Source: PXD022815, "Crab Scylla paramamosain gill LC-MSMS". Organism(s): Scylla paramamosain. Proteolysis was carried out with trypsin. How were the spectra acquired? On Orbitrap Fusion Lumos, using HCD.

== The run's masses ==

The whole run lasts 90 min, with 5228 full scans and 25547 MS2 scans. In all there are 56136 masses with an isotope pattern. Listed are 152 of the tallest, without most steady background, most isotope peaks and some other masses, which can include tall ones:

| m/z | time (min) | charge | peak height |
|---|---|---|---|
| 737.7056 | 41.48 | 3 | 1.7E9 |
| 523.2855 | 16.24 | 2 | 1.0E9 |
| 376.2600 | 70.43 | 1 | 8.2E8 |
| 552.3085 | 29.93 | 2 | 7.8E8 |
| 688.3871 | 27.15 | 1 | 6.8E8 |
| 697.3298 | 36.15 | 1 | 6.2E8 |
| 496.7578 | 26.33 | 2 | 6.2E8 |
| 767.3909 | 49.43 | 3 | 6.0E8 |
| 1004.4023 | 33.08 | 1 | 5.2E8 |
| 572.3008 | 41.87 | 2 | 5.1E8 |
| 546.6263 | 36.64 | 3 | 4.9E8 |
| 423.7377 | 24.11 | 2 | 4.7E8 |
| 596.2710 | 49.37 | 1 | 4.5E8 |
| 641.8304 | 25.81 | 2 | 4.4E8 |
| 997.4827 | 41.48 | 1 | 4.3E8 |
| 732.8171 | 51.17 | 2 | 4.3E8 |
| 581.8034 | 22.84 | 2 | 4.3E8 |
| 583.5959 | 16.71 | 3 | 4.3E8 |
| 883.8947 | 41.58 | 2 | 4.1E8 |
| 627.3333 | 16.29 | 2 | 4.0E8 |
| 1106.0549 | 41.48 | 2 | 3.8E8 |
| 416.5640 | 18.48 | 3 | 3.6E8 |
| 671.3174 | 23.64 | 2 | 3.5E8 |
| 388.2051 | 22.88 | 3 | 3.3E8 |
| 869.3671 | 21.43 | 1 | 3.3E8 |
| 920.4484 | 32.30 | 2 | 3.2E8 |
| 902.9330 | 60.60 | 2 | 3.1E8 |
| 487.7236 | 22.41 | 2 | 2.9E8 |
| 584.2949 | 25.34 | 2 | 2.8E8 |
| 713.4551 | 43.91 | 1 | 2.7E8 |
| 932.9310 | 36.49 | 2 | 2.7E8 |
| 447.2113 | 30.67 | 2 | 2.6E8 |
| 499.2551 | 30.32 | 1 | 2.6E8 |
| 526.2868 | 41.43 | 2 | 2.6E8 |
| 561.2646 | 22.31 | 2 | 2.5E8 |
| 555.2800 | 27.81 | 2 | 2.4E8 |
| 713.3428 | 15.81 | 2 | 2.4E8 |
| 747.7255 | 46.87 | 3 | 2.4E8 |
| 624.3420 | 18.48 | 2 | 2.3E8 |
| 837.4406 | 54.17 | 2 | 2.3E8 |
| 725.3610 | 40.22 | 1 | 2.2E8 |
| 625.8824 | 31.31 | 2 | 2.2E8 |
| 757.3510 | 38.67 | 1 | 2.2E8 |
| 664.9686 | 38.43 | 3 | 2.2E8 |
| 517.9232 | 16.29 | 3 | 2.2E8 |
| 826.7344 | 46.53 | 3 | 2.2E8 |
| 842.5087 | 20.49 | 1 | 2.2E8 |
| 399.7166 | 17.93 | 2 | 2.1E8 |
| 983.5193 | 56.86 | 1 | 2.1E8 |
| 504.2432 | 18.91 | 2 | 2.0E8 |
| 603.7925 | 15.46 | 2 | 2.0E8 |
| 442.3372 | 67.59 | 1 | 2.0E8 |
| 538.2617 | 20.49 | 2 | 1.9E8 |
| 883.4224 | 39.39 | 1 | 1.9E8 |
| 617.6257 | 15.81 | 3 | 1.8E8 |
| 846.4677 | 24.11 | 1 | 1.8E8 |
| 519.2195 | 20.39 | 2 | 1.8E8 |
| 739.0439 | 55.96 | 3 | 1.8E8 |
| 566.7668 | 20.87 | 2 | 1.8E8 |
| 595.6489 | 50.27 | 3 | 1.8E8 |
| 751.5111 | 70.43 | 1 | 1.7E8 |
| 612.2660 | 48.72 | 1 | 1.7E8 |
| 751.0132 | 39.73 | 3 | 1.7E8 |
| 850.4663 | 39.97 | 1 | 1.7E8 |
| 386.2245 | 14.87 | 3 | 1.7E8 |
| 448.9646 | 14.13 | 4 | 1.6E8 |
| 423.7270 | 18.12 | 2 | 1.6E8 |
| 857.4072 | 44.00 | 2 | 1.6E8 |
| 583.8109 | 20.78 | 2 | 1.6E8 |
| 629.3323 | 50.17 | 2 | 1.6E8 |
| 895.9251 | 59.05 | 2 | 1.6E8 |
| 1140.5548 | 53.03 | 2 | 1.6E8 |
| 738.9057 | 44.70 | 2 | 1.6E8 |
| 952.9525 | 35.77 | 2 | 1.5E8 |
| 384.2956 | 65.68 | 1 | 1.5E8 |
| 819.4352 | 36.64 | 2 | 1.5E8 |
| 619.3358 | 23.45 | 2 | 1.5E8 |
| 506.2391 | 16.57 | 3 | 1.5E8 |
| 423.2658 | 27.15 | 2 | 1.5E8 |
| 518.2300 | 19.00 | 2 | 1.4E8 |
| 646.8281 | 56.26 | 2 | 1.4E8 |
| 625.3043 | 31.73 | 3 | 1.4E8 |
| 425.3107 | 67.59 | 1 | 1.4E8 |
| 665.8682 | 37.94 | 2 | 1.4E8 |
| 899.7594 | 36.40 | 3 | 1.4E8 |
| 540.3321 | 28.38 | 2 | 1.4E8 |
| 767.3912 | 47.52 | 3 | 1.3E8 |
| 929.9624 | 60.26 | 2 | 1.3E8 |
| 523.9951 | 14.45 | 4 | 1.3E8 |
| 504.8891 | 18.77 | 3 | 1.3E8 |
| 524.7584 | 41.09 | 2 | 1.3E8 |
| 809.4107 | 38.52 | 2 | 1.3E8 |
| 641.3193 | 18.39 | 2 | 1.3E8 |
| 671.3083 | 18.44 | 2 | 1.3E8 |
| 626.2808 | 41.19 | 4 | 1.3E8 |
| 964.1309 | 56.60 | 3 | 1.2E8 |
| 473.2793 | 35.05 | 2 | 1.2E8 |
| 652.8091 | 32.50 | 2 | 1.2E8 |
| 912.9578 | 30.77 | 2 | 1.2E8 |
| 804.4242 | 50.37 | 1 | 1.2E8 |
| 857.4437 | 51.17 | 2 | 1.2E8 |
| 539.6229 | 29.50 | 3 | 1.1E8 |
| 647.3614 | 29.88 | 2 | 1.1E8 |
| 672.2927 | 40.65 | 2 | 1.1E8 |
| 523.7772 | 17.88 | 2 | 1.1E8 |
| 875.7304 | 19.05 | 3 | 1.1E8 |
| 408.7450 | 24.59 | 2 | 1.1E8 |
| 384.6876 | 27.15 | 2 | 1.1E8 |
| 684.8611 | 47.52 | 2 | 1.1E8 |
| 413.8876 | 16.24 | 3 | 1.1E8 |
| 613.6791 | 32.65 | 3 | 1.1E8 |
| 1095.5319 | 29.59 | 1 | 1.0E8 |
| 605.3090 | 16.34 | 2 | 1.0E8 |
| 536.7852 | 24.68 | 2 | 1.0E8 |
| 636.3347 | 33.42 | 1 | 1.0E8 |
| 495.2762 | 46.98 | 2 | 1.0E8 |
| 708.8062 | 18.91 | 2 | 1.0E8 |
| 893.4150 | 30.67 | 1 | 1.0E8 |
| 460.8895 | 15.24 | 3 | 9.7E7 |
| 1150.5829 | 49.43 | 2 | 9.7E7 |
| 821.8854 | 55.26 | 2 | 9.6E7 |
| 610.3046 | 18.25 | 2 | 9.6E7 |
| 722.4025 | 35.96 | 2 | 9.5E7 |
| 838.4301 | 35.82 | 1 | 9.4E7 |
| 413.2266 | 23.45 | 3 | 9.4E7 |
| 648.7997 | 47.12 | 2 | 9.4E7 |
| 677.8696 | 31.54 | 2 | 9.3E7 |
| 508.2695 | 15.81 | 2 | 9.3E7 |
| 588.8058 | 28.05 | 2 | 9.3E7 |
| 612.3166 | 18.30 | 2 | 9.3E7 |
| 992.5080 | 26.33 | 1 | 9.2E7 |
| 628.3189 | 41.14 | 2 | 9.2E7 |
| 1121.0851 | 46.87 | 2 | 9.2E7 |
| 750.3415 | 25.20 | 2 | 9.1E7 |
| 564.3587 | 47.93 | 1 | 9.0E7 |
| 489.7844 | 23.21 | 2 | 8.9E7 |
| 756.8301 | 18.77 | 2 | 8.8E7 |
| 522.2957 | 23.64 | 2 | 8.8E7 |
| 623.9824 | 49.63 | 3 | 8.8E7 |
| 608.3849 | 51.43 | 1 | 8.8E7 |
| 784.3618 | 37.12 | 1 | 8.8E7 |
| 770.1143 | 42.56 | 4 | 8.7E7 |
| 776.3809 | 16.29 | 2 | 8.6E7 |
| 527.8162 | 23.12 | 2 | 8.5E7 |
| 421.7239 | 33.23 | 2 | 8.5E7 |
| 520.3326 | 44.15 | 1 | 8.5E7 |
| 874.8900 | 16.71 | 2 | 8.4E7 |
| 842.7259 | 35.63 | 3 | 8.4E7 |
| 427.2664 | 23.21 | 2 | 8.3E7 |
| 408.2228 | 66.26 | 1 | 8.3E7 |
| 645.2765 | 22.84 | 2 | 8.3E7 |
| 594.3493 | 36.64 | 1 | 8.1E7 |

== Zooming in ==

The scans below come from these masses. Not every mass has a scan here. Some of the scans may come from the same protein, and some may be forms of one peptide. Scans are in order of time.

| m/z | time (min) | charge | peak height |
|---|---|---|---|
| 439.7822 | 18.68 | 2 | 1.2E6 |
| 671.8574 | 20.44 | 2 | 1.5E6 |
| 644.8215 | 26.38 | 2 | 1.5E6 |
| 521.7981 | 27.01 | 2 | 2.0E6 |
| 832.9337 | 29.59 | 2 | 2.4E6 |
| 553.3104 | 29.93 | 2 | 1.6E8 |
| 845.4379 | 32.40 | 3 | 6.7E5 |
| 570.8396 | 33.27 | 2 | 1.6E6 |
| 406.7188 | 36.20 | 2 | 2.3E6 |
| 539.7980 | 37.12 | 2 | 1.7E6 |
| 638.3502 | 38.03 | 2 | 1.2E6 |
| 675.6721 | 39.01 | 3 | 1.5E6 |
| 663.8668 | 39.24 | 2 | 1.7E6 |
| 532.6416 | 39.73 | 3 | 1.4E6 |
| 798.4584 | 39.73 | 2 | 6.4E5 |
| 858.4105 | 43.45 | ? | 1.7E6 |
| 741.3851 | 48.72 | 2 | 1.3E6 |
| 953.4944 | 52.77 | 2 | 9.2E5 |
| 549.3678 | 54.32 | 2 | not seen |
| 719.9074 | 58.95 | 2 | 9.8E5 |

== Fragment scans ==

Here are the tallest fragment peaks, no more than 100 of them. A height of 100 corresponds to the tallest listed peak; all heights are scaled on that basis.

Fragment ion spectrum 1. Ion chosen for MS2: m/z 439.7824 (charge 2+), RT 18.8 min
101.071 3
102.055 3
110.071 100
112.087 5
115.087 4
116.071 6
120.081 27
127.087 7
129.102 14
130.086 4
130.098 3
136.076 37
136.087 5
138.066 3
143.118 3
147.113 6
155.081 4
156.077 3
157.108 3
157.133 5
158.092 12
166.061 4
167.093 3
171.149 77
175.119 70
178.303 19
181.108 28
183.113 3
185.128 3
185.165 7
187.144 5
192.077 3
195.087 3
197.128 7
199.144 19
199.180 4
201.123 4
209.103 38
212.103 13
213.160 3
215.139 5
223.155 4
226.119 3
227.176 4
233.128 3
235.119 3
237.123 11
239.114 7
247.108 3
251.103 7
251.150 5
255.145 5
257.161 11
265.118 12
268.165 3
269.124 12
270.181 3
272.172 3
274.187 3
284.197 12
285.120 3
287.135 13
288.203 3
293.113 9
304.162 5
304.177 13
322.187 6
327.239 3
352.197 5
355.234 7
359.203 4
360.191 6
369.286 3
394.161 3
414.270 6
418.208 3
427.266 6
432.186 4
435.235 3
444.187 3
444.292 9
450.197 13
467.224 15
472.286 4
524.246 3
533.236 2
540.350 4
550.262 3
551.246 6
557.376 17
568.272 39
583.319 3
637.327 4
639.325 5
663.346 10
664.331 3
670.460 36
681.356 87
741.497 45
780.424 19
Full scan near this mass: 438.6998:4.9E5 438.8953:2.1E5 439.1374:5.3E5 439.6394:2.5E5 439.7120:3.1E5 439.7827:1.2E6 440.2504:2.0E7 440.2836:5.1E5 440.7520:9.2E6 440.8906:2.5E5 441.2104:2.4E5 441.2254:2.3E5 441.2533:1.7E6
Possible identities:
#1 HAIIGLVR, 99%
Explained peaks: Imm-H = 110.071 | Imm-R-NH3 = 112.087 | y(1)-H2O = 157.108 | y(1)-NH3 = 158.092 | y(1) = 175.119 | a(2) = 181.108 | b(2) = 209.103 | y(2)-NH3 = 257.161 | int. GLV = 270.181 | y(2) = 274.187 | int. IIG = 284.197 | b(3)-H2O = 304.177 | b(3) = 322.187 | int. AIIG = 355.234 | y(4)-NH3 = 427.266 | y(4) = 444.292 | y(5)-NH3 = 540.350 | y(5) = 557.376 | y(6) = 670.460 | y(7) = 741.497
Probably co-isolated: VVLTYER, charge 2, m/z 440.25; its peaks: b(2) = 199.144 | y(2) = 304.162 | y(3) = 467.224 | y(4) = 568.272 | y(5) = 681.356 | y(6) = 780.424

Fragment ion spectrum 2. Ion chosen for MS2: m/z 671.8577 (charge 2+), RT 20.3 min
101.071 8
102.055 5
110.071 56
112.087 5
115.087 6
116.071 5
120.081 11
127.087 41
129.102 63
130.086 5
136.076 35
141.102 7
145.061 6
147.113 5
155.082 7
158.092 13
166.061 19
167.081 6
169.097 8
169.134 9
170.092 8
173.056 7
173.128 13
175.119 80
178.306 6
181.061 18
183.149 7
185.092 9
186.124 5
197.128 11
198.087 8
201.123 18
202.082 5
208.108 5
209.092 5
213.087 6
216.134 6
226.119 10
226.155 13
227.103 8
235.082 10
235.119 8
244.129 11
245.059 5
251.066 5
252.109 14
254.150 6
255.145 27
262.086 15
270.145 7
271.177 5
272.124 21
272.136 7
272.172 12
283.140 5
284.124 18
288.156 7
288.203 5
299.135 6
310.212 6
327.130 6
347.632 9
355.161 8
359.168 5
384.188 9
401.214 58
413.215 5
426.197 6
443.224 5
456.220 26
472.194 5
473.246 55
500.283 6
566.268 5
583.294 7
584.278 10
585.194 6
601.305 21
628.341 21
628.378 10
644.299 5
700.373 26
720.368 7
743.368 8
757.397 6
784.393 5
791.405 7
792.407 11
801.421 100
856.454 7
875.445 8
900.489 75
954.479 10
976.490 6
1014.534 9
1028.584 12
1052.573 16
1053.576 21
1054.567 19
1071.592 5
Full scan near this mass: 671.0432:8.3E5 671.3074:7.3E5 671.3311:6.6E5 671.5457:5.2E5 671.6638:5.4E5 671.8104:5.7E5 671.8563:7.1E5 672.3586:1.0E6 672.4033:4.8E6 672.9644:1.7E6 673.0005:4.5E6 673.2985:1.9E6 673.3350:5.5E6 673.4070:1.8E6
Possible identities:
#1 DGVK[Carbamyl]VTVQPSNR, 90%
Explained peaks: Imm-Q = 101.071 | Imm-R-NH3 = 112.087 | a(2) = 145.061 | y(1)-NH3 = 158.092 | int. PS-H2O = 167.081 | b(2) = 173.056 | int. VT-CO = 173.128 | y(1) = 175.119 | int. PS = 185.092 | int. VT = 201.123 | int. SN = 202.082 | int. QP = 226.119 | a(3) = 244.129 | int. VK[Carbamyl] = 271.177 | b(3) = 272.124 | y(2)-NH3 = 272.136 | int. PSN = 299.135 | y(3)-NH3 = 359.168 | y(7)²⁺ = 401.214 | b(4)-NH3 = 426.197 | b(4) = 443.224 | y(4)-NH3 = 456.220 | y(4) = 473.246 | y(5)-H2O = 583.294 | y(5)-NH3 = 584.278 | y(5) = 601.305 | y(6) = 700.373 | y(7)-NH3 = 784.393 | y(7) = 801.421 | y(8) = 900.489 | y(9)-H2O = 1053.576 | y(9) = 1071.592

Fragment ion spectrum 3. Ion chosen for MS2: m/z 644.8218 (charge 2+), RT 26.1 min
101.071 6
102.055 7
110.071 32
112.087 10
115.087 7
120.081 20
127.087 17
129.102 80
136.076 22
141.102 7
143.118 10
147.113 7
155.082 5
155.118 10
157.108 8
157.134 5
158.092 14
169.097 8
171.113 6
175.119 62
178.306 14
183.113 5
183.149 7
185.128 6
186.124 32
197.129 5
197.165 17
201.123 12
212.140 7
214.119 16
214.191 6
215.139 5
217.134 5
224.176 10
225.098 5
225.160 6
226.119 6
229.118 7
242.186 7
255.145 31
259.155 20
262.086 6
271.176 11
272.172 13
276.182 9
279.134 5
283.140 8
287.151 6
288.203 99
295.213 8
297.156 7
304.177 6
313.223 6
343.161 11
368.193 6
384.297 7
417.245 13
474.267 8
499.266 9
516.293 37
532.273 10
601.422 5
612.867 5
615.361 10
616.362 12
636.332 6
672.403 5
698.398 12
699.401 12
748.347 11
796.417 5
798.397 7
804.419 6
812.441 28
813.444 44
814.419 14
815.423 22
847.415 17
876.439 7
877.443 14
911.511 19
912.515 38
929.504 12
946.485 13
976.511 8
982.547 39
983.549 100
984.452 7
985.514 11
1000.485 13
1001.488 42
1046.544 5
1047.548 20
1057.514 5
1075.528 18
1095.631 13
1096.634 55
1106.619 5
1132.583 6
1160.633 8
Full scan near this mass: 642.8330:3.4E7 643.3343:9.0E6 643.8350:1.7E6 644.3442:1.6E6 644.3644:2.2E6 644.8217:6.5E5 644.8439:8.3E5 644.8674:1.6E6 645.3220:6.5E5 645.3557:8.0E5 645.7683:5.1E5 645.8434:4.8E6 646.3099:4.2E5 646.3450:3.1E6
Possible identities:
#1 NVEVVTDDIER, 90%
Explained peaks: Imm-E = 102.055 | Imm-R-NH3 = 112.087 | y(1)-H2O = 157.108 | y(1)-NH3 = 158.092 | y(1) = 175.119 | a(2) = 186.124 | b(2) = 214.119 | b(3) = 343.161 | y(3) = 417.245 | y(4) = 532.273 | y(6) = 748.347 | y(7) = 847.415 | y(8) = 946.485 | y(9)-H2O = 1057.514 | y(9) = 1075.528

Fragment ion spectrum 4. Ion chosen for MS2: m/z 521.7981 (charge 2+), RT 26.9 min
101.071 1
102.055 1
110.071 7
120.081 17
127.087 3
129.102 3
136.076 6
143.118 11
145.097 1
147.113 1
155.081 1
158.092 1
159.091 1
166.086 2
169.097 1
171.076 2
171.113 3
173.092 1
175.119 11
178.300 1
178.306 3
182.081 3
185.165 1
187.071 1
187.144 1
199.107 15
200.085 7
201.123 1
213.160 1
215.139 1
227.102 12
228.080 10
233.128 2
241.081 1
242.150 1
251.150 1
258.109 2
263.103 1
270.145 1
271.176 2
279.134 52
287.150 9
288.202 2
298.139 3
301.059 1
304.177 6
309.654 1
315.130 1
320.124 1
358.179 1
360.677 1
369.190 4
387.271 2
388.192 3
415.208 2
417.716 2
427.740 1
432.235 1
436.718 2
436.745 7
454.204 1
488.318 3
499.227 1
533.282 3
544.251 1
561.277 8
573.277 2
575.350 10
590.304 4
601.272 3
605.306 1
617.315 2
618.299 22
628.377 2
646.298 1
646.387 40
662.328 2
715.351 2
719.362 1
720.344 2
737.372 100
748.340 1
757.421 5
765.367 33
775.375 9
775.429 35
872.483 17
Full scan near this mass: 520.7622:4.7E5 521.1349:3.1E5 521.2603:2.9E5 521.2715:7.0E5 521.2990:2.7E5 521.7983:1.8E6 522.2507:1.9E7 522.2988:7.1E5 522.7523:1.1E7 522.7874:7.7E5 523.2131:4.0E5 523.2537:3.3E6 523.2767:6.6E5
Possible identities:
#1 GIPEASTVLR, 99%
Explained peaks: Imm-E = 102.055 | a(2) = 143.118 | y(1)-NH3 = 158.092 | b(2) = 171.113 | y(1) = 175.119 | int. VL-CO = 185.165 | int. PE-CO = 199.107 | int. TV = 201.123 | int. VL = 213.160 | int. PE = 227.102 | y(2)-NH3 = 271.176 | y(2) = 288.202 | int. PEA = 298.139 | y(3) = 387.271 | y(8)-H2O²⁺ = 427.740 | y(8)²⁺ = 436.745 | y(4) = 488.318 | y(5) = 575.350 | y(6)-H2O = 628.377 | y(6) = 646.387 | y(7)-H2O = 757.421 | y(7) = 775.429 | y(8) = 872.483

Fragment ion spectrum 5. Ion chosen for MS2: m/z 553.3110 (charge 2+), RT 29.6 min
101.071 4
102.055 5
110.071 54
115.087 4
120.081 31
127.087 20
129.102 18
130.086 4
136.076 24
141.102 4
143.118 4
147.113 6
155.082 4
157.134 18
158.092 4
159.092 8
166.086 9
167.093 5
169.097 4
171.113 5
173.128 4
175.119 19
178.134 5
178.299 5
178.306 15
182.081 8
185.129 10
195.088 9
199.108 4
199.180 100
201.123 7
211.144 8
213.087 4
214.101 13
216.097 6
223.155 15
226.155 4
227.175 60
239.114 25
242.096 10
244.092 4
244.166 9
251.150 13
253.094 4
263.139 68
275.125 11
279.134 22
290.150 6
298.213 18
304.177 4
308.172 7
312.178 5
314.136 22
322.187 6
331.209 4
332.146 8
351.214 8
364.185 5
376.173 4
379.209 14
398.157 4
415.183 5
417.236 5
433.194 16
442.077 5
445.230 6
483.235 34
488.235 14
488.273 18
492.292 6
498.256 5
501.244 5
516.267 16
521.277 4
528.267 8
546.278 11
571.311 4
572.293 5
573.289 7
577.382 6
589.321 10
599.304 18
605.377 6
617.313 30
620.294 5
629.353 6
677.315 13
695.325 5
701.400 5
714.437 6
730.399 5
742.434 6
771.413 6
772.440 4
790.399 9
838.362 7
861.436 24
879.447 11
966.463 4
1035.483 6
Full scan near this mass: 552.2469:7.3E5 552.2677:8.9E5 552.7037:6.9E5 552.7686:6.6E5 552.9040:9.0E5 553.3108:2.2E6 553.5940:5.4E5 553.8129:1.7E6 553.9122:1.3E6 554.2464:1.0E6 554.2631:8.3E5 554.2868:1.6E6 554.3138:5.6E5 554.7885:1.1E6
Possible identities:
#1 LLALGHHTPF, 99%
Explained peaks: Imm-H = 110.071 | Imm-F = 120.081 | y(1) = 166.086 | a(2) = 199.180 | b(2) = 227.175 | y(2) = 263.139 | b(3) = 298.213 | int. LGH = 308.172 | int. GHH = 332.146 | y(3) = 364.185 | int. HHT = 376.173 | int. ALGH = 379.209 | int. GHHT = 433.194 | int. LGHH = 445.230 | y(4)-H2O = 483.235 | y(4) = 501.244 | a(6) = 577.382 | b(6) = 605.377 | y(5)-H2O = 620.294 | y(6)-H2O = 677.315 | y(6) = 695.325 | a(7) = 714.437 | b(7) = 742.434 | y(7)-H2O = 790.399 | y(8)-H2O = 861.436 | y(8) = 879.447

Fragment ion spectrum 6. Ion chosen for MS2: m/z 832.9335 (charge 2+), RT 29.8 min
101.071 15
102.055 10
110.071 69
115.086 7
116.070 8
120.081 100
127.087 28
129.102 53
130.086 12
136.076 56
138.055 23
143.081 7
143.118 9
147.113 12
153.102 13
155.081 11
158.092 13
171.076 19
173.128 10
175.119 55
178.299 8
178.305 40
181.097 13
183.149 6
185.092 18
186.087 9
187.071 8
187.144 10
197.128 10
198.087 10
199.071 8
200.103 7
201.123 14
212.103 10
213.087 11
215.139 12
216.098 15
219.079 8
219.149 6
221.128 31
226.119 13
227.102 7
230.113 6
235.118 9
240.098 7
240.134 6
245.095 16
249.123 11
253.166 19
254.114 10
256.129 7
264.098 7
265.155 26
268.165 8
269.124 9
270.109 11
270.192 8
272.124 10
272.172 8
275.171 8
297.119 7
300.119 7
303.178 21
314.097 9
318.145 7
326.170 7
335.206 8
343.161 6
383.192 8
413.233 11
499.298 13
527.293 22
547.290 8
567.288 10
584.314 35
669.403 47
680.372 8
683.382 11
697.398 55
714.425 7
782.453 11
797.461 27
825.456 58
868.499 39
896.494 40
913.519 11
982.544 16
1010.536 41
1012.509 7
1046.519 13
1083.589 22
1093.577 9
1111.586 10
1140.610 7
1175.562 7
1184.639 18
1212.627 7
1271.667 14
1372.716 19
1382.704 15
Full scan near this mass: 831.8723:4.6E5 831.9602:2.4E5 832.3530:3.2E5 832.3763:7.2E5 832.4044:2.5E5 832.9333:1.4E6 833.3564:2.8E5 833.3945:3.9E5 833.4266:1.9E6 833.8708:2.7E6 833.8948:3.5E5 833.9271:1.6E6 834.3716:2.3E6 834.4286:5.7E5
Possible identities:
#1 LRQEGIQANTTSTFV, 99%
Explained peaks: Imm-Q = 101.071 | Imm-E = 102.055 | Imm-F = 120.081 | b(2)-NH3 = 253.166 | y(2) = 265.155 | b(2) = 270.192 | b(7)²⁺ = 413.233 | a(4) = 499.298 | b(4) = 527.293 | b(10)-H2O²⁺ = 547.290 | b(5)-NH3 = 567.288 | b(5) = 584.314 | a(6) = 669.403 | b(6)-NH3 = 680.372 | b(6) = 697.398 | a(7) = 797.461 | b(7) = 825.456 | a(8) = 868.499 | b(8) = 896.494 | a(9) = 982.544 | b(9) = 1010.536 | a(10) = 1083.589 | b(10)-H2O = 1093.577 | b(10) = 1111.586 | a(11) = 1184.639 | b(11) = 1212.627 | b(13)-H2O = 1382.704

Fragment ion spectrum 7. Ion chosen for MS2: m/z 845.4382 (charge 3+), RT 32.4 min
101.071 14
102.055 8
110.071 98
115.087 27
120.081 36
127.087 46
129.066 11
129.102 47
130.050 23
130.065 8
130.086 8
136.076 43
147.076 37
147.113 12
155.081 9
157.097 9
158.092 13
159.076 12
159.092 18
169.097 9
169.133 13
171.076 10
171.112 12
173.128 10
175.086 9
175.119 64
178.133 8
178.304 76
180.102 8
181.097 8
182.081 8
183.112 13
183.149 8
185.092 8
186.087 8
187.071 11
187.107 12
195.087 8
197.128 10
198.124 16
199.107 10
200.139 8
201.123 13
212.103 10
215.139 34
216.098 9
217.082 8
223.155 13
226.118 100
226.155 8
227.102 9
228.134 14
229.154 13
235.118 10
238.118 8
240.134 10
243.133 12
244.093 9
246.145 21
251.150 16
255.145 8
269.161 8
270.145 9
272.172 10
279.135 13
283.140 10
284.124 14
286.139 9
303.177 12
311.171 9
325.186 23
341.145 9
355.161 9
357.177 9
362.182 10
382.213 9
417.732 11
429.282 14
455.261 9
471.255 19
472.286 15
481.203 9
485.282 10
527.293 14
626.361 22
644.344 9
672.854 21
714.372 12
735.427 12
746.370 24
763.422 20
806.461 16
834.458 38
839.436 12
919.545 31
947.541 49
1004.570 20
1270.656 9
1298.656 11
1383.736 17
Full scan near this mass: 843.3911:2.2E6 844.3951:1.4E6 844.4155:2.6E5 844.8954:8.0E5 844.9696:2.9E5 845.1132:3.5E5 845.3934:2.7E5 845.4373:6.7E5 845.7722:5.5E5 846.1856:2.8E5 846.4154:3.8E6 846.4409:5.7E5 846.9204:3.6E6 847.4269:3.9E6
Possible identities:
#1 IRQEVHAIGPEGGM[Oxidation]VSSTVVPQVQ, 99%
Explained peaks: Imm-Q = 101.071 | Imm-E = 102.055 | Imm-H = 110.071 | b(2)-NH3²⁺ = 127.087 | y(1)-H2O = 129.066 | y(1)-NH3 = 130.050 | y(1) = 147.076 | y(2)-H2O = 228.134 | int. EGG = 244.093 | y(2) = 246.145 | b(4)-H2O²⁺ = 255.145 | int. GPE = 284.124 | int. VPQ = 325.186 | int. GPEG = 341.145 | y(3)-NH3 = 357.177 | b(6)²⁺ = 382.213 | b(7)²⁺ = 417.732 | y(4) = 471.255 | b(4) = 527.293 | b(5) = 626.361 | b(12)²⁺ = 644.344 | b(13)²⁺ = 672.854 | a(6) = 735.427 | b(14)²⁺ = 746.370 | b(6) = 763.422 | a(7) = 806.461 | b(7) = 834.458 | a(8) = 919.545 | b(8) = 947.541 | b(9) = 1004.570 | b(12)-NH3 = 1270.656

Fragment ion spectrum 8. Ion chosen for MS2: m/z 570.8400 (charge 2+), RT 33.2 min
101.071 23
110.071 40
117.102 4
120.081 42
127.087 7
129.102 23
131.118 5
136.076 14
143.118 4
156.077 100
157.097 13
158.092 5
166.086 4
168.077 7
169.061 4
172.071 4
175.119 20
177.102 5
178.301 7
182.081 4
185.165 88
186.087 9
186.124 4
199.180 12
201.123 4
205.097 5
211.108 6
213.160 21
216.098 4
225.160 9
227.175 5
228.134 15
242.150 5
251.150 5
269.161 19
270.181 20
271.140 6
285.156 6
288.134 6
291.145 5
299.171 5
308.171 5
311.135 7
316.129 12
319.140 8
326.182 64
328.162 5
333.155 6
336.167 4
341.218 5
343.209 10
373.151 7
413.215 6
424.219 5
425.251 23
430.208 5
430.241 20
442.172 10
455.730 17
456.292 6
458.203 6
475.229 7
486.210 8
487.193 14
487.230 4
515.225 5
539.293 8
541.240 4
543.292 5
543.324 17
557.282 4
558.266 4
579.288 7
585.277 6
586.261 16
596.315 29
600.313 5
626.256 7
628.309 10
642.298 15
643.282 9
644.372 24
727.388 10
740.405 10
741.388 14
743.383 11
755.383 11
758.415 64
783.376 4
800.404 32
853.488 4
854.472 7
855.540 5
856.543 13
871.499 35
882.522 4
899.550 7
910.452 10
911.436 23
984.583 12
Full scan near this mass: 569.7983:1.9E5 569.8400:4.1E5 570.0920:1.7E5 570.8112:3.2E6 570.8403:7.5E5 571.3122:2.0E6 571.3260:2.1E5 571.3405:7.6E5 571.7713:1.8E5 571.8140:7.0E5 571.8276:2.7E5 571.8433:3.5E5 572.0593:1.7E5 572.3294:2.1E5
Possible identities:
#1 GVLLNTLSPAR, 99%
Explained peaks: a(2) = 129.102 | b(2) = 157.097 | y(1)-NH3 = 158.092 | y(1) = 175.119 | b(3) = 270.181 | y(3)-NH3 = 326.182 | int. LLN = 341.218 | y(3) = 343.209 | y(4)-NH3 = 413.215 | y(4) = 430.241 | y(5) = 543.324 | y(6) = 644.372 | y(7)-H2O = 740.405 | y(7)-NH3 = 741.388 | y(7) = 758.415 | y(8)-H2O = 853.488 | y(8)-NH3 = 854.472 | y(8) = 871.499 | y(9) = 984.583

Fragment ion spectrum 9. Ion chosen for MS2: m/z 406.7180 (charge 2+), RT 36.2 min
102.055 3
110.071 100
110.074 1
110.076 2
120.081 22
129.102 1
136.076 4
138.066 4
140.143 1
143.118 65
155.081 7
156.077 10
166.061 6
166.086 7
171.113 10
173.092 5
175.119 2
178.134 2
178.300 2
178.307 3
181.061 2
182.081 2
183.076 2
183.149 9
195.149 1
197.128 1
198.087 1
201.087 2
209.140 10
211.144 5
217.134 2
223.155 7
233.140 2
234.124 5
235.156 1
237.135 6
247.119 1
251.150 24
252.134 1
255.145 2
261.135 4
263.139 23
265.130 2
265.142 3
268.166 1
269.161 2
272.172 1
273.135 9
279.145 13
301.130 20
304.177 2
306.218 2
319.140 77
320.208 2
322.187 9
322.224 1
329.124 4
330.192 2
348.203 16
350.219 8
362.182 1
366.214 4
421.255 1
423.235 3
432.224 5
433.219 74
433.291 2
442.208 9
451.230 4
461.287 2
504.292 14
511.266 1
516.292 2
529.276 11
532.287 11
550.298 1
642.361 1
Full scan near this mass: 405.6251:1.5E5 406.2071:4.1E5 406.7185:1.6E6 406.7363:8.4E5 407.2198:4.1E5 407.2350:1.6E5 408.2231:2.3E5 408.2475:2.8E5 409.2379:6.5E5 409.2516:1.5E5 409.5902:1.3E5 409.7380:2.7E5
Possible identities:
#1 EAIHVPF, 90%
Explained peaks: a(1) = 102.055 | Imm-H = 110.071 | Imm-F = 120.081 | y(1) = 166.086 | a(2) = 173.092 | b(2)-H2O = 183.076 | b(2) = 201.087 | y(2) = 263.139 | int. AIH = 322.187 | int. IHV = 350.219 | int. AIHV = 421.255 | a(4) = 423.235 | b(4)-H2O = 433.219 | b(4) = 451.230 | b(5)-H2O = 532.287 | b(5) = 550.298

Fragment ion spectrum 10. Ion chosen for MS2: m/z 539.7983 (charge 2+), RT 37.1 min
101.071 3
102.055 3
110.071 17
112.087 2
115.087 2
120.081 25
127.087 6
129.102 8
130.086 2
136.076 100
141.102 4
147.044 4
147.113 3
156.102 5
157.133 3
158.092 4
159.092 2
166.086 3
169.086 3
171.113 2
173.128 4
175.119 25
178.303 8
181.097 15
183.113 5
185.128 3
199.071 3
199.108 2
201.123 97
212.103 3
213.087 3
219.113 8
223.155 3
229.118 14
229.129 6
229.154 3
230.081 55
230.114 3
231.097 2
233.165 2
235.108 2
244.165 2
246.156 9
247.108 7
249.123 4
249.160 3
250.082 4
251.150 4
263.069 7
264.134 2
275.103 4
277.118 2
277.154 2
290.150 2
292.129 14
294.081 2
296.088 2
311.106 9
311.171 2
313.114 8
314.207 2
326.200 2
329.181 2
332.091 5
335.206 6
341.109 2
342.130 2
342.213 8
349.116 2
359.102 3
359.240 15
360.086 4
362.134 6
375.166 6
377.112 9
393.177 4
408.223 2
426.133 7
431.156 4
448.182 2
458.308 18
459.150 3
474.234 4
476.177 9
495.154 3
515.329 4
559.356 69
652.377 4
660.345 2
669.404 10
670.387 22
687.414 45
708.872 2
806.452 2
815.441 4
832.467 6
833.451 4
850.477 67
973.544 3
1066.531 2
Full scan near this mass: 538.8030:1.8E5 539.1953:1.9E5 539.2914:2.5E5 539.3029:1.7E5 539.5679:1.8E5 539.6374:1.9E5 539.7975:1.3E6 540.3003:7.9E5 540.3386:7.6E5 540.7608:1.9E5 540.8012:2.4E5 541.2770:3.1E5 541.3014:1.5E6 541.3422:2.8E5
Possible identities:
#1 DIYQTVLAR, 99%
Explained peaks: Imm-Q = 101.071 | Imm-R-NH3 = 112.087 | Imm-Y = 136.076 | int. LA-CO = 157.133 | y(1)-NH3 = 158.092 | y(1) = 175.119 | int. LA = 185.128 | a(2) = 201.123 | int. QT-H2O = 212.103 | b(2) = 229.118 | y(2)-NH3 = 229.129 | int. QT = 230.114 | y(2) = 246.156 | int. IY-CO = 249.160 | int. YQ-CO = 264.134 | int. IY = 277.154 | int. YQ = 292.129 | int. QTV-H2O = 311.171 | int. TVL = 314.207 | int. QTV = 329.181 | y(6)-H2O²⁺ = 335.206 | y(3)-NH3 = 342.213 | y(3) = 359.240 | int. YQT-H2O = 375.166 | int. YQT = 393.177 | y(4) = 458.308 | y(5) = 559.356 | y(6)-H2O = 669.404 | y(6)-NH3 = 670.387 | y(6) = 687.414 | y(7)-H2O = 832.467 | y(7) = 850.477

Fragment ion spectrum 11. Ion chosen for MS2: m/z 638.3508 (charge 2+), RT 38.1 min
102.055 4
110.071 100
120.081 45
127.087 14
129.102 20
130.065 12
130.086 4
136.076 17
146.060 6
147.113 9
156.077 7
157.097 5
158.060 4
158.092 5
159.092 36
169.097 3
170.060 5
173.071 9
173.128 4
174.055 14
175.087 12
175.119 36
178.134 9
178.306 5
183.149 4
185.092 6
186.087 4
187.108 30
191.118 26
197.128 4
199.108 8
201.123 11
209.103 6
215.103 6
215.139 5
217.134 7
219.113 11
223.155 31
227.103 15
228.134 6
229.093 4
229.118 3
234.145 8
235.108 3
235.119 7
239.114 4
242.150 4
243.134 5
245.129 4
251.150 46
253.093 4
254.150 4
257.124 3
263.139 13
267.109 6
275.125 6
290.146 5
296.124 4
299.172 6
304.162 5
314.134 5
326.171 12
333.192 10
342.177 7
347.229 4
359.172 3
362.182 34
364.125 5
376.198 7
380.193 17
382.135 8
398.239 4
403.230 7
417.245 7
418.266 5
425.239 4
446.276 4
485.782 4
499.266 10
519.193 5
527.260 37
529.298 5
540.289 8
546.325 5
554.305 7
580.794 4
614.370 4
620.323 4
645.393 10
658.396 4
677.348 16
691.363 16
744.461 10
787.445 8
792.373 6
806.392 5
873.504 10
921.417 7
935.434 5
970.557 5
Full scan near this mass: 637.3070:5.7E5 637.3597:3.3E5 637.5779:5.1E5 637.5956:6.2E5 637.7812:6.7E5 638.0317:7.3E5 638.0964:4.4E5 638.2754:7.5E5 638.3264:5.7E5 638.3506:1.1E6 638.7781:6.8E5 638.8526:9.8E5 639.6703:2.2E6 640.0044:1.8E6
Possible identities:
#1 AFSPEVVQALSK, 99%
Explained peaks: Imm-E = 102.055 | Imm-F = 120.081 | y(1)-H2O = 129.102 | y(1)-NH3 = 130.086 | y(1) = 147.113 | a(2) = 191.118 | b(2) = 219.113 | y(2) = 234.145 | y(3) = 347.229 | y(4) = 418.266 | y(9)²⁺ = 485.782 | y(10)²⁺ = 529.298 | y(5) = 546.325 | y(6) = 645.393 | y(7) = 744.461 | y(8) = 873.504 | y(9) = 970.557

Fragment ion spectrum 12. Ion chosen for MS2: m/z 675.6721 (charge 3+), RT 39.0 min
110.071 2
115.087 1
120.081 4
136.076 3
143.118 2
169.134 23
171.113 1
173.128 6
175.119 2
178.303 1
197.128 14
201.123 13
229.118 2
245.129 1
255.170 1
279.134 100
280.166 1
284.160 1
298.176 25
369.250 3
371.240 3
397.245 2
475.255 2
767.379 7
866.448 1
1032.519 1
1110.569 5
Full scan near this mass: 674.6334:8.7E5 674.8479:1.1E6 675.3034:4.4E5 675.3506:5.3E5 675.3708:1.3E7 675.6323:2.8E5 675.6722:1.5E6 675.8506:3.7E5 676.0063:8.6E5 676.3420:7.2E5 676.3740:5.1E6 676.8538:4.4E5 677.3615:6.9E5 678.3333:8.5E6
Possible identities:
#1 DILQSDATAPFVPEQHTR, 90%
Explained peaks: Imm-H = 110.071 | Imm-F = 120.081 | y(1) = 175.119 | a(2) = 201.123 | b(2) = 229.118 | y(6) = 767.379 | y(7) = 866.448 | y(9) = 1110.569

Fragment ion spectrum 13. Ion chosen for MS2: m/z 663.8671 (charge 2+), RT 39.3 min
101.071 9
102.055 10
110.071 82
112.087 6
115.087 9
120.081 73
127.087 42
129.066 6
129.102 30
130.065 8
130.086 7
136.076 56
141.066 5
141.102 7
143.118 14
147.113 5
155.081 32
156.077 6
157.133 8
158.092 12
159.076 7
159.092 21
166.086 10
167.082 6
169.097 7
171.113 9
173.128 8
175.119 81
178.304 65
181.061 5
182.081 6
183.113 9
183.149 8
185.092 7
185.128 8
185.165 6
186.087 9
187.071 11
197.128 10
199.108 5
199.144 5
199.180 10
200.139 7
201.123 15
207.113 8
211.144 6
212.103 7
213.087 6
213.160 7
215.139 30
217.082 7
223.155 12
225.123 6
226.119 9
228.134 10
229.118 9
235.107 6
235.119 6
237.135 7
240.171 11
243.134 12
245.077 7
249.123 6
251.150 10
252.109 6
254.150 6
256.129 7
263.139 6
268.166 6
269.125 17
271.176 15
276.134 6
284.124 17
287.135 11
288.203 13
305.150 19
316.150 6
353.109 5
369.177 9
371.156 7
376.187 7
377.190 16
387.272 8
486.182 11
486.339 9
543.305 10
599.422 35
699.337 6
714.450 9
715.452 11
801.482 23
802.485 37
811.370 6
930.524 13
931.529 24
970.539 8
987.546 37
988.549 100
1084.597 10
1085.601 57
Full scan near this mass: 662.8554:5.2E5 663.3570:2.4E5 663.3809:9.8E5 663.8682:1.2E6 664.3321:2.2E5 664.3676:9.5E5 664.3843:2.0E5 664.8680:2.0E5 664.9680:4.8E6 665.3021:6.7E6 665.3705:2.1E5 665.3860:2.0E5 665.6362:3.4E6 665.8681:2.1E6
Possible identities:
#1 LEPGESDLVVLR, 99%
Explained peaks: Imm-E = 102.055 | Imm-R-NH3 = 112.087 | y(1)-NH3 = 158.092 | y(1) = 175.119 | a(2) = 215.139 | b(2)-H2O = 225.123 | b(2) = 243.134 | y(2)-NH3 = 271.176 | int. EPG = 284.124 | y(2) = 288.203 | int. SDL = 316.150 | int. PGES = 371.156 | y(3) = 387.272 | int. PGESD = 486.182 | y(4) = 486.339 | y(5) = 599.422 | y(6) = 714.450 | y(7) = 801.482 | y(8) = 930.524 | y(9) = 987.546 | y(10) = 1084.597

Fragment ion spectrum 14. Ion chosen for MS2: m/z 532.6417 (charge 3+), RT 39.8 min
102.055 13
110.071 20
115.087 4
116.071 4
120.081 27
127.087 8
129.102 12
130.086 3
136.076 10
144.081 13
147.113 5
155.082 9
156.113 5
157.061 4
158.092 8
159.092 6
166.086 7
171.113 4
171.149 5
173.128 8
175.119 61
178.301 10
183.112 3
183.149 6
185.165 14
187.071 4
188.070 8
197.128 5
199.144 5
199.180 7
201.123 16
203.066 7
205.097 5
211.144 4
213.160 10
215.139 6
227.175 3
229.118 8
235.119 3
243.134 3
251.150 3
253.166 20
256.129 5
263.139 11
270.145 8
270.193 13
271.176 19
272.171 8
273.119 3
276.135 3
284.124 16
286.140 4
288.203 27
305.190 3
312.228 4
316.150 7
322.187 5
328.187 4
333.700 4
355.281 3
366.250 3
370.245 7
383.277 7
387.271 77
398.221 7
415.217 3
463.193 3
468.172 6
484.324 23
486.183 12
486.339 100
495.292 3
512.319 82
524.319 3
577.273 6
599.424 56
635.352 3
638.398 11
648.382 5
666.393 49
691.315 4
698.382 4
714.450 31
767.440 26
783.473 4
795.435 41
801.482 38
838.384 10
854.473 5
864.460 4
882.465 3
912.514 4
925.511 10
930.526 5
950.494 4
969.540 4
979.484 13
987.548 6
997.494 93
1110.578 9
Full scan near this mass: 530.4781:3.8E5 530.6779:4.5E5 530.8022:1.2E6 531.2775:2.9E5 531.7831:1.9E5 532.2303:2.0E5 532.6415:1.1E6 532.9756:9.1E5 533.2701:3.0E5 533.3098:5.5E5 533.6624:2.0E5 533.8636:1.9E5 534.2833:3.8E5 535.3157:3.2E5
Against scan 13, the neutral mass is about 269.18 Da heavier. Recurring here: that scan's y(2), y(3), y(4), y(5), y(6), y(7), y(8) and y(9). Shifted by that mass: scan 13's b(2) to 512.319 (b(4) here).
Possible identities:
#1 LRLEPGESDLVVLR, 99%
Explained peaks: Imm-E = 102.055 | b(2)-NH3²⁺ = 127.087 | int. PG = 155.082 | y(1)-NH3 = 158.092 | int. VV-CO = 171.149 | y(1) = 175.119 | int. LV-CO = 185.165 | int. GE = 187.071 | int. VV = 199.144 | int. DL-CO = 201.123 | int. SD = 203.066 | int. LV = 213.160 | int. LE-CO = 215.139 | int. DL = 229.118 | int. LE = 243.134 | b(2)-NH3 = 253.166 | b(2) = 270.193 | y(2)-NH3 = 271.176 | int. EPG = 284.124 | y(2) = 288.203 | b(5)²⁺ = 305.190 | int. LVV = 312.228 | int. SDL = 316.150 | int. DLV = 328.187 | b(6)²⁺ = 333.700 | a(3) = 355.281 | b(3)-NH3 = 366.250 | y(3)-NH3 = 370.245 | b(3) = 383.277 | y(3) = 387.271 | b(7)²⁺ = 398.221 | int. SDLV = 415.217 | a(4) = 484.324 | int. PGESD = 486.183 | y(4) = 486.339 | b(4)-NH3 = 495.292 | b(4) = 512.319 | y(5) = 599.424 | a(6) = 638.398 | b(6)-H2O = 648.382 | b(6) = 666.393 | y(6) = 714.450 | a(7) = 767.440 | y(7)-H2O = 783.473 | b(7) = 795.435 | y(7) = 801.482 | a(8) = 854.473 | b(8)-H2O = 864.460 | b(8) = 882.465 | y(8)-H2O = 912.514 | y(8) = 930.526 | y(9)-H2O = 969.540 | b(9)-H2O = 979.484 | y(9) = 987.548 | b(9) = 997.494 | b(10) = 1110.578

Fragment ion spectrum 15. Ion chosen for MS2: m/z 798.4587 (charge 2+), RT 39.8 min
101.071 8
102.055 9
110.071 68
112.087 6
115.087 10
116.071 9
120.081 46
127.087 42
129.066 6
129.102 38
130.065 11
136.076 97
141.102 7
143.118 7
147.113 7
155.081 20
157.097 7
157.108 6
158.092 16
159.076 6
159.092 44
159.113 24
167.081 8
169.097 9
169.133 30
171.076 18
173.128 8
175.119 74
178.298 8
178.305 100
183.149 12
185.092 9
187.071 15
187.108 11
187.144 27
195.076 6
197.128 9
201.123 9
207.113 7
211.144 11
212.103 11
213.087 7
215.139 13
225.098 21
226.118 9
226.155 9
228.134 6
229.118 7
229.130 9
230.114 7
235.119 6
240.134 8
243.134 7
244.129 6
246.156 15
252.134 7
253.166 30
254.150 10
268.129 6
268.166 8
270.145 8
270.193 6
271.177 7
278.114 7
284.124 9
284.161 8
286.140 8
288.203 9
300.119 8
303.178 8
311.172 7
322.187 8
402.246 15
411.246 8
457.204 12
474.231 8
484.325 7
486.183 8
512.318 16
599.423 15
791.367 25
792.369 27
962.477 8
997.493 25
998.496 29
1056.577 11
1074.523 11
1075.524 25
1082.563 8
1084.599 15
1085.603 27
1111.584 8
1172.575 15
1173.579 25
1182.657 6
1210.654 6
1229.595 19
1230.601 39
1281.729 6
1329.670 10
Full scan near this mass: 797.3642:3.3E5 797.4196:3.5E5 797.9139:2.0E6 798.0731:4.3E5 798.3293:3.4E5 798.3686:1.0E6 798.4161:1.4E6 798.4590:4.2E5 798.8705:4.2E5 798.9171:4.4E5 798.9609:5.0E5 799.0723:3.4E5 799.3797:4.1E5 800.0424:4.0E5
Same neutral mass as scan 14, in a different charge state and at about the same time. Recurring here: scan 14's b(2), b(4), b(9), y(1), y(2) and y(5).
Possible identities:
#1 LRLEPGESDLVVLR, 90%
Explained peaks: Imm-E = 102.055 | Imm-R-NH3 = 112.087 | y(1)-H2O = 157.108 | y(1)-NH3 = 158.092 | y(1) = 175.119 | b(2)-NH3 = 253.166 | b(2) = 270.193 | y(2)-NH3 = 271.177 | y(2) = 288.203 | a(4) = 484.325 | b(4) = 512.318 | y(5) = 599.423 | b(9) = 997.493 | b(9)+i = 998.496 | y(10) = 1084.599

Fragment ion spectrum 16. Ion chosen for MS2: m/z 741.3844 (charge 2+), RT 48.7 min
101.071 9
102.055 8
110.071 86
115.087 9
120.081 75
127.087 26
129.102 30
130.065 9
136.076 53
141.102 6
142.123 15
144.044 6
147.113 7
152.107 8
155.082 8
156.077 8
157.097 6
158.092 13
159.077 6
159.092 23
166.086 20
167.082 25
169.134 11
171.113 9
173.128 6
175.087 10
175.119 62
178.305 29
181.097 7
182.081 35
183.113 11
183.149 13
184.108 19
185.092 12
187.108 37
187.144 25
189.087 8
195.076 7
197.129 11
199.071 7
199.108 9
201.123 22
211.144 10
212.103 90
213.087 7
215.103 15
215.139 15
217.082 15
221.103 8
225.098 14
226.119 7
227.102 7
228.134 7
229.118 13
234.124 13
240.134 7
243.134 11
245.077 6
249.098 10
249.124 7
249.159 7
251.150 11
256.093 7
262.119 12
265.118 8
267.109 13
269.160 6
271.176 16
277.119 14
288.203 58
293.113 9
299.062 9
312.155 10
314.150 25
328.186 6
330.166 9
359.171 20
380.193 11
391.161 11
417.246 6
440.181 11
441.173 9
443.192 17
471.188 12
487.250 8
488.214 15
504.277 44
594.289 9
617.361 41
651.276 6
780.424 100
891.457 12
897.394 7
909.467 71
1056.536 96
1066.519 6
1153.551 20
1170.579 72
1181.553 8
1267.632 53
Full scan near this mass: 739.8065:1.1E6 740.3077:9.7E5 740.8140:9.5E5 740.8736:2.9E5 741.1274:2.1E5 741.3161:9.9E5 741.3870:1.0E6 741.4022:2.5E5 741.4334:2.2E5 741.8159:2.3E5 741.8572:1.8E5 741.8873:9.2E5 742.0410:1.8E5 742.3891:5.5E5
Possible identities:
#1 LTPNFEYISELR, 99%
Explained peaks: Imm-E = 102.055 | Imm-F = 120.081 | Imm-Y = 136.076 | y(1)-NH3 = 158.092 | int. TP-CO = 171.113 | int. IS-CO = 173.128 | y(1) = 175.119 | int. TP-H2O = 181.097 | int. IS-H2O = 183.113 | int. PN-CO = 184.108 | a(2) = 187.144 | int. SE-CO = 189.087 | b(2)-H2O = 197.129 | int. SE-H2O = 199.071 | int. TP = 199.108 | int. IS = 201.123 | int. PN = 212.103 | b(2) = 215.139 | int. SE = 217.082 | int. NF-CO = 234.124 | int. EL = 243.134 | int. FE-CO = 249.124 | int. NF = 262.119 | int. EY-CO = 265.118 | y(2)-NH3 = 271.176 | int. FE = 277.119 | y(2) = 288.203 | int. EY = 293.113 | int. ISE-H2O = 312.155 | int. ISE = 330.166 | int. PNF = 359.171 | int. NFE = 391.161 | y(3) = 417.246 | int. FEY = 440.181 | y(4)-NH3 = 487.250 | int. PNFE = 488.214 | y(4) = 504.277 | y(5) = 617.361 | int. PNFEY = 651.276 | y(6) = 780.424 | y(7)-H2O = 891.457 | y(7) = 909.467 | y(8) = 1056.536 | y(9)-NH3 = 1153.551 | y(9) = 1170.579 | y(10) = 1267.632

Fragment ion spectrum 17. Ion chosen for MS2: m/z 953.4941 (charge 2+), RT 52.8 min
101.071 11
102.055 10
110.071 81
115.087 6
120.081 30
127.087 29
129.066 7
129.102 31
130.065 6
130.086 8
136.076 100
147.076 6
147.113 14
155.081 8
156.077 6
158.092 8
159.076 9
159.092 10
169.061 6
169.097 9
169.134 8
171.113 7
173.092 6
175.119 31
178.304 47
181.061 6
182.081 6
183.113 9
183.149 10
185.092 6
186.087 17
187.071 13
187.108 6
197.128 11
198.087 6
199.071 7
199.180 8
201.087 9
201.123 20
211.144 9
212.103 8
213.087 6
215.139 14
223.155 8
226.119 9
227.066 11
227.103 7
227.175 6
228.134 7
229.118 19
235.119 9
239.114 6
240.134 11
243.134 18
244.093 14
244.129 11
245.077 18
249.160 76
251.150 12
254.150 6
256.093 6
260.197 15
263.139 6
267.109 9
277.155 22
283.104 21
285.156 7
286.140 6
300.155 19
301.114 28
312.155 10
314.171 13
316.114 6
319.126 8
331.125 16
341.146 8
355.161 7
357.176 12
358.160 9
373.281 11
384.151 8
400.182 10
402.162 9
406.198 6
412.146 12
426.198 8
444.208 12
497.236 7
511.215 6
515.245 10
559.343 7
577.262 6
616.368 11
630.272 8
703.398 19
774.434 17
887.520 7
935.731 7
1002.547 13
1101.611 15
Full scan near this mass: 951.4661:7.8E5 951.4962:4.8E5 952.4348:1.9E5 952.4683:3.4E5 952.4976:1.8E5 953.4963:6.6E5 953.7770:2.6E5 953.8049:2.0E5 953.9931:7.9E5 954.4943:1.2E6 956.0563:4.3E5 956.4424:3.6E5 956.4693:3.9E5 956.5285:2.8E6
Possible identities:
#1 YLEDGQVVDIASGGELLK, 99%
Explained peaks: Imm-Q = 101.071 | Imm-E = 102.055 | y(1)-H2O = 129.102 | y(1)-NH3 = 130.086 | Imm-Y = 136.076 | y(1) = 147.113 | int. GGE = 244.093 | a(2) = 249.160 | y(2) = 260.197 | b(2) = 277.155 | int. GQV = 285.156 | int. DIA = 300.155 | int. DGQ = 301.114 | int. VVD = 314.171 | int. SGGE = 331.125 | int. GGEL = 357.176 | int. LED = 358.160 | y(3) = 373.281 | int. DGQV = 400.182 | b(3) = 406.198 | y(5) = 559.343 | y(6) = 616.368 | y(7) = 703.398 | y(8) = 774.434 | y(9) = 887.520 | y(10) = 1002.547 | y(11) = 1101.611

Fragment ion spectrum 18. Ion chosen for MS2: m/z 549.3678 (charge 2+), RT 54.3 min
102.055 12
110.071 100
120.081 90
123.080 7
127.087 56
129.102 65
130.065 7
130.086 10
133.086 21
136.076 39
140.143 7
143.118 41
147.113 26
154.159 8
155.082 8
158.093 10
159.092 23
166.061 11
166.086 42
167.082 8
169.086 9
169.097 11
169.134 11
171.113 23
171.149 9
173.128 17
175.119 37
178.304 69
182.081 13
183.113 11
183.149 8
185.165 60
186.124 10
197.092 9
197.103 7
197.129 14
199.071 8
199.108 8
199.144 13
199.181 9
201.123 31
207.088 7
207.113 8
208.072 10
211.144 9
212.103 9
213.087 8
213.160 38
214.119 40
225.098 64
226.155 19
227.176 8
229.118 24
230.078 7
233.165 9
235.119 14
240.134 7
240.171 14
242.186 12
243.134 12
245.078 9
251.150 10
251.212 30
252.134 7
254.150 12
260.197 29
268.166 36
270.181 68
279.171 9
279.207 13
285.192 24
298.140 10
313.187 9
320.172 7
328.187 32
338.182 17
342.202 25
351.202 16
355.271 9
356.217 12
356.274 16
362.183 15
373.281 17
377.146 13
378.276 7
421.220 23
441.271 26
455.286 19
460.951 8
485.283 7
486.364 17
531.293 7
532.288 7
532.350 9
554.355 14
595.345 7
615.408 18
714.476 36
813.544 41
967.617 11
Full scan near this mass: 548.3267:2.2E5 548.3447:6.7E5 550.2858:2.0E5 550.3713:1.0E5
Possible identities:
#1 IK[Carbamyl]VVELLLK, 90%
Explained peaks: Imm-E = 102.055 | y(1)-H2O = 129.102 | y(1)-NH3 = 130.086 | y(1) = 147.113 | b(4)-H2O²⁺ = 233.165 | y(2)-H2O = 242.186 | y(2) = 260.197 | b(2)-NH3 = 268.166 | b(2) = 285.192 | y(3)-H2O = 355.271 | y(3) = 373.281 | y(4) = 486.364 | b(5)-NH3 = 595.345 | y(5) = 615.408 | y(6) = 714.476 | y(7) = 813.544 | y(8)-NH3 = 967.617

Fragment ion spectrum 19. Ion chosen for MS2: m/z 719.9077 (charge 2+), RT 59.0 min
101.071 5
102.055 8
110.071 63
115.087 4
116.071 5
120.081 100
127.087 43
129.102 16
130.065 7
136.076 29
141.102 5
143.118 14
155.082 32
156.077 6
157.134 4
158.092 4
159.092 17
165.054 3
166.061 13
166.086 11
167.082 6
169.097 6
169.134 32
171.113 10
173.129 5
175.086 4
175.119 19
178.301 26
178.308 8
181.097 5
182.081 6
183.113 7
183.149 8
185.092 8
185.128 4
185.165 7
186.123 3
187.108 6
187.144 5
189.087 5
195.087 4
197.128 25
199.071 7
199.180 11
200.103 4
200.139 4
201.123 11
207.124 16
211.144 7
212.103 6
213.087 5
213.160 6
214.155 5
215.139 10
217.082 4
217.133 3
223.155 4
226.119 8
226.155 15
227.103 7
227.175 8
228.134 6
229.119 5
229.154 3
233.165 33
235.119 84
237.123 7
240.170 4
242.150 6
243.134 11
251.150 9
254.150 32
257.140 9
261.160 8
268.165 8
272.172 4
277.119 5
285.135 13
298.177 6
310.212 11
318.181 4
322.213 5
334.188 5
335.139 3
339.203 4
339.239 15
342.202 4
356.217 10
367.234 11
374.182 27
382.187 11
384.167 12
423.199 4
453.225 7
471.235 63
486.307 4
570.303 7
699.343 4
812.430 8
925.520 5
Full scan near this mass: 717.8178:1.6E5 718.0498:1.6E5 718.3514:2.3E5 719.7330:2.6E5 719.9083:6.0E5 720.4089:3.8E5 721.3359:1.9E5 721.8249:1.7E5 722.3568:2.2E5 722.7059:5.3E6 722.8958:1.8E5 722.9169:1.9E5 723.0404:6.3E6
Possible identities:
#1 FLGPVIIEVPHFA, 98%
Explained peaks: Imm-E = 102.055 | Imm-H = 110.071 | Imm-F = 120.081 | a(2) = 233.165 | y(2) = 237.123 | int. GPV = 254.150 | b(2) = 261.160 | int. LGP = 268.165 | int. PVI = 310.212 | b(3) = 318.181 | int. VPH = 334.188 | int. IEV = 342.202 | int. IIE = 356.217 | int. LGPV = 367.234 | y(3) = 374.182 | int. PHF = 382.187 | y(4)-H2O = 453.225 | y(4) = 471.235 | y(5) = 570.303 | y(6) = 699.343 | y(7) = 812.430 | y(8) = 925.520

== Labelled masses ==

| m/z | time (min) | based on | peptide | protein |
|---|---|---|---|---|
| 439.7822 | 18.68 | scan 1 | HAIIGLVR | 15-hydroxyprostaglandin dehydrogenase [NAD(+)] (A0AAW0U176) |
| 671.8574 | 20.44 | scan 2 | DGVK[Carbamyl]VTVQPSNR | Saccharopine dehydrogenase (NAD(+), L-glutamate-forming) (A0AAW0SM31) |
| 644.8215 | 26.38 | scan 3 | NVEVVTDDIER | Uncharacterized protein (A0AAW0T525) |
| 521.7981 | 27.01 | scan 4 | GIPEASTVLR | Saccharopine dehydrogenase (NAD(+), L-glutamate-forming) (A0AAW0SM31) |
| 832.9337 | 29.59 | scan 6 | LRQEGIQANTTSTFV | Saccharopine dehydrogenase (NAD(+), L-glutamate-forming) (A0AAW0SM31) |
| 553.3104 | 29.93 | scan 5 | LLALGHHTPF | Saccharopine dehydrogenase (NAD(+), L-glutamate-forming) (A0AAW0SM31) |
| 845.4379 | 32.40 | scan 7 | IRQEVHAIGPEGGM[Oxidation]VSSTVVPQVQ | Uncharacterized protein (A0AAW0T525) |
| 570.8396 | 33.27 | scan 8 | GVLLNTLSPAR | Saccharopine dehydrogenase (NAD(+), L-glutamate-forming) (A0AAW0SM31) |
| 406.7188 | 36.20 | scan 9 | EAIHVPF | Uncharacterized protein (A0AAW0T525) |
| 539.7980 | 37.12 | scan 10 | DIYQTVLAR | Saccharopine dehydrogenase (NAD(+), L-glutamate-forming) (A0AAW0SM31) |
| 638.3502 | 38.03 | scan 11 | AFSPEVVQALSK | 15-hydroxyprostaglandin dehydrogenase [NAD(+)] (A0AAW0U176) |
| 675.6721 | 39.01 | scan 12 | DILQSDATAPFVPEQHTR | Saccharopine dehydrogenase (NAD(+), L-glutamate-forming) (A0AAW0SM31) |
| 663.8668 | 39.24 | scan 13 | LEPGESDLVVLR | Saccharopine dehydrogenase (NAD(+), L-glutamate-forming) (A0AAW0SM31) |
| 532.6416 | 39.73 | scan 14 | LRLEPGESDLVVLR | Saccharopine dehydrogenase (NAD(+), L-glutamate-forming) (A0AAW0SM31) |
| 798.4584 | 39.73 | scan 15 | LRLEPGESDLVVLR | Saccharopine dehydrogenase (NAD(+), L-glutamate-forming) (A0AAW0SM31) |
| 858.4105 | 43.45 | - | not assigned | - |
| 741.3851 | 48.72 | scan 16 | LTPNFEYISELR | Saccharopine dehydrogenase (NAD(+), L-glutamate-forming) (A0AAW0SM31) |
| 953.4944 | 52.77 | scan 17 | YLEDGQVVDIASGGELLK | Saccharopine dehydrogenase (NAD(+), L-glutamate-forming) (A0AAW0SM31) |
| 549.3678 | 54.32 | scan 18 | IK[Carbamyl]VVELLLK | Uncharacterized protein (A0AAW0T525) |
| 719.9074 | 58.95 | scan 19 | FLGPVIIEVPHFA | Uncharacterized protein (A0AAW0T525) |

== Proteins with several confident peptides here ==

- Scans 1 and 11: 2 peptides of 15-hydroxyprostaglandin dehydrogenase [NAD(+)] (O3P69_006842, A0AAW0U176). These scans cover residues 181-188 and 223-234 of its 281 residues.
- Scans 2, 4, 5, 6, 8, 10, 12, 13, 14, 15, 16 and 17: 11 peptides of Saccharopine dehydrogenase (NAD(+), L-glutamate-forming) (O3P69_019927, A0AAW0SM31). These scans cover residues 184-195, 301-310, 557-574, 587-598, 790-818, 847-856, 959-972 and 1035-1058 of its 1058 residues.
- Scans 3, 7, 9, 18 and 19: 5 peptides of Uncharacterized protein (O3P69_015352, A0AAW0T525). These scans cover residues 386-394, 1050-1062, 1136-1159, 1299-1305 and 1551-1561 of its 2298 residues.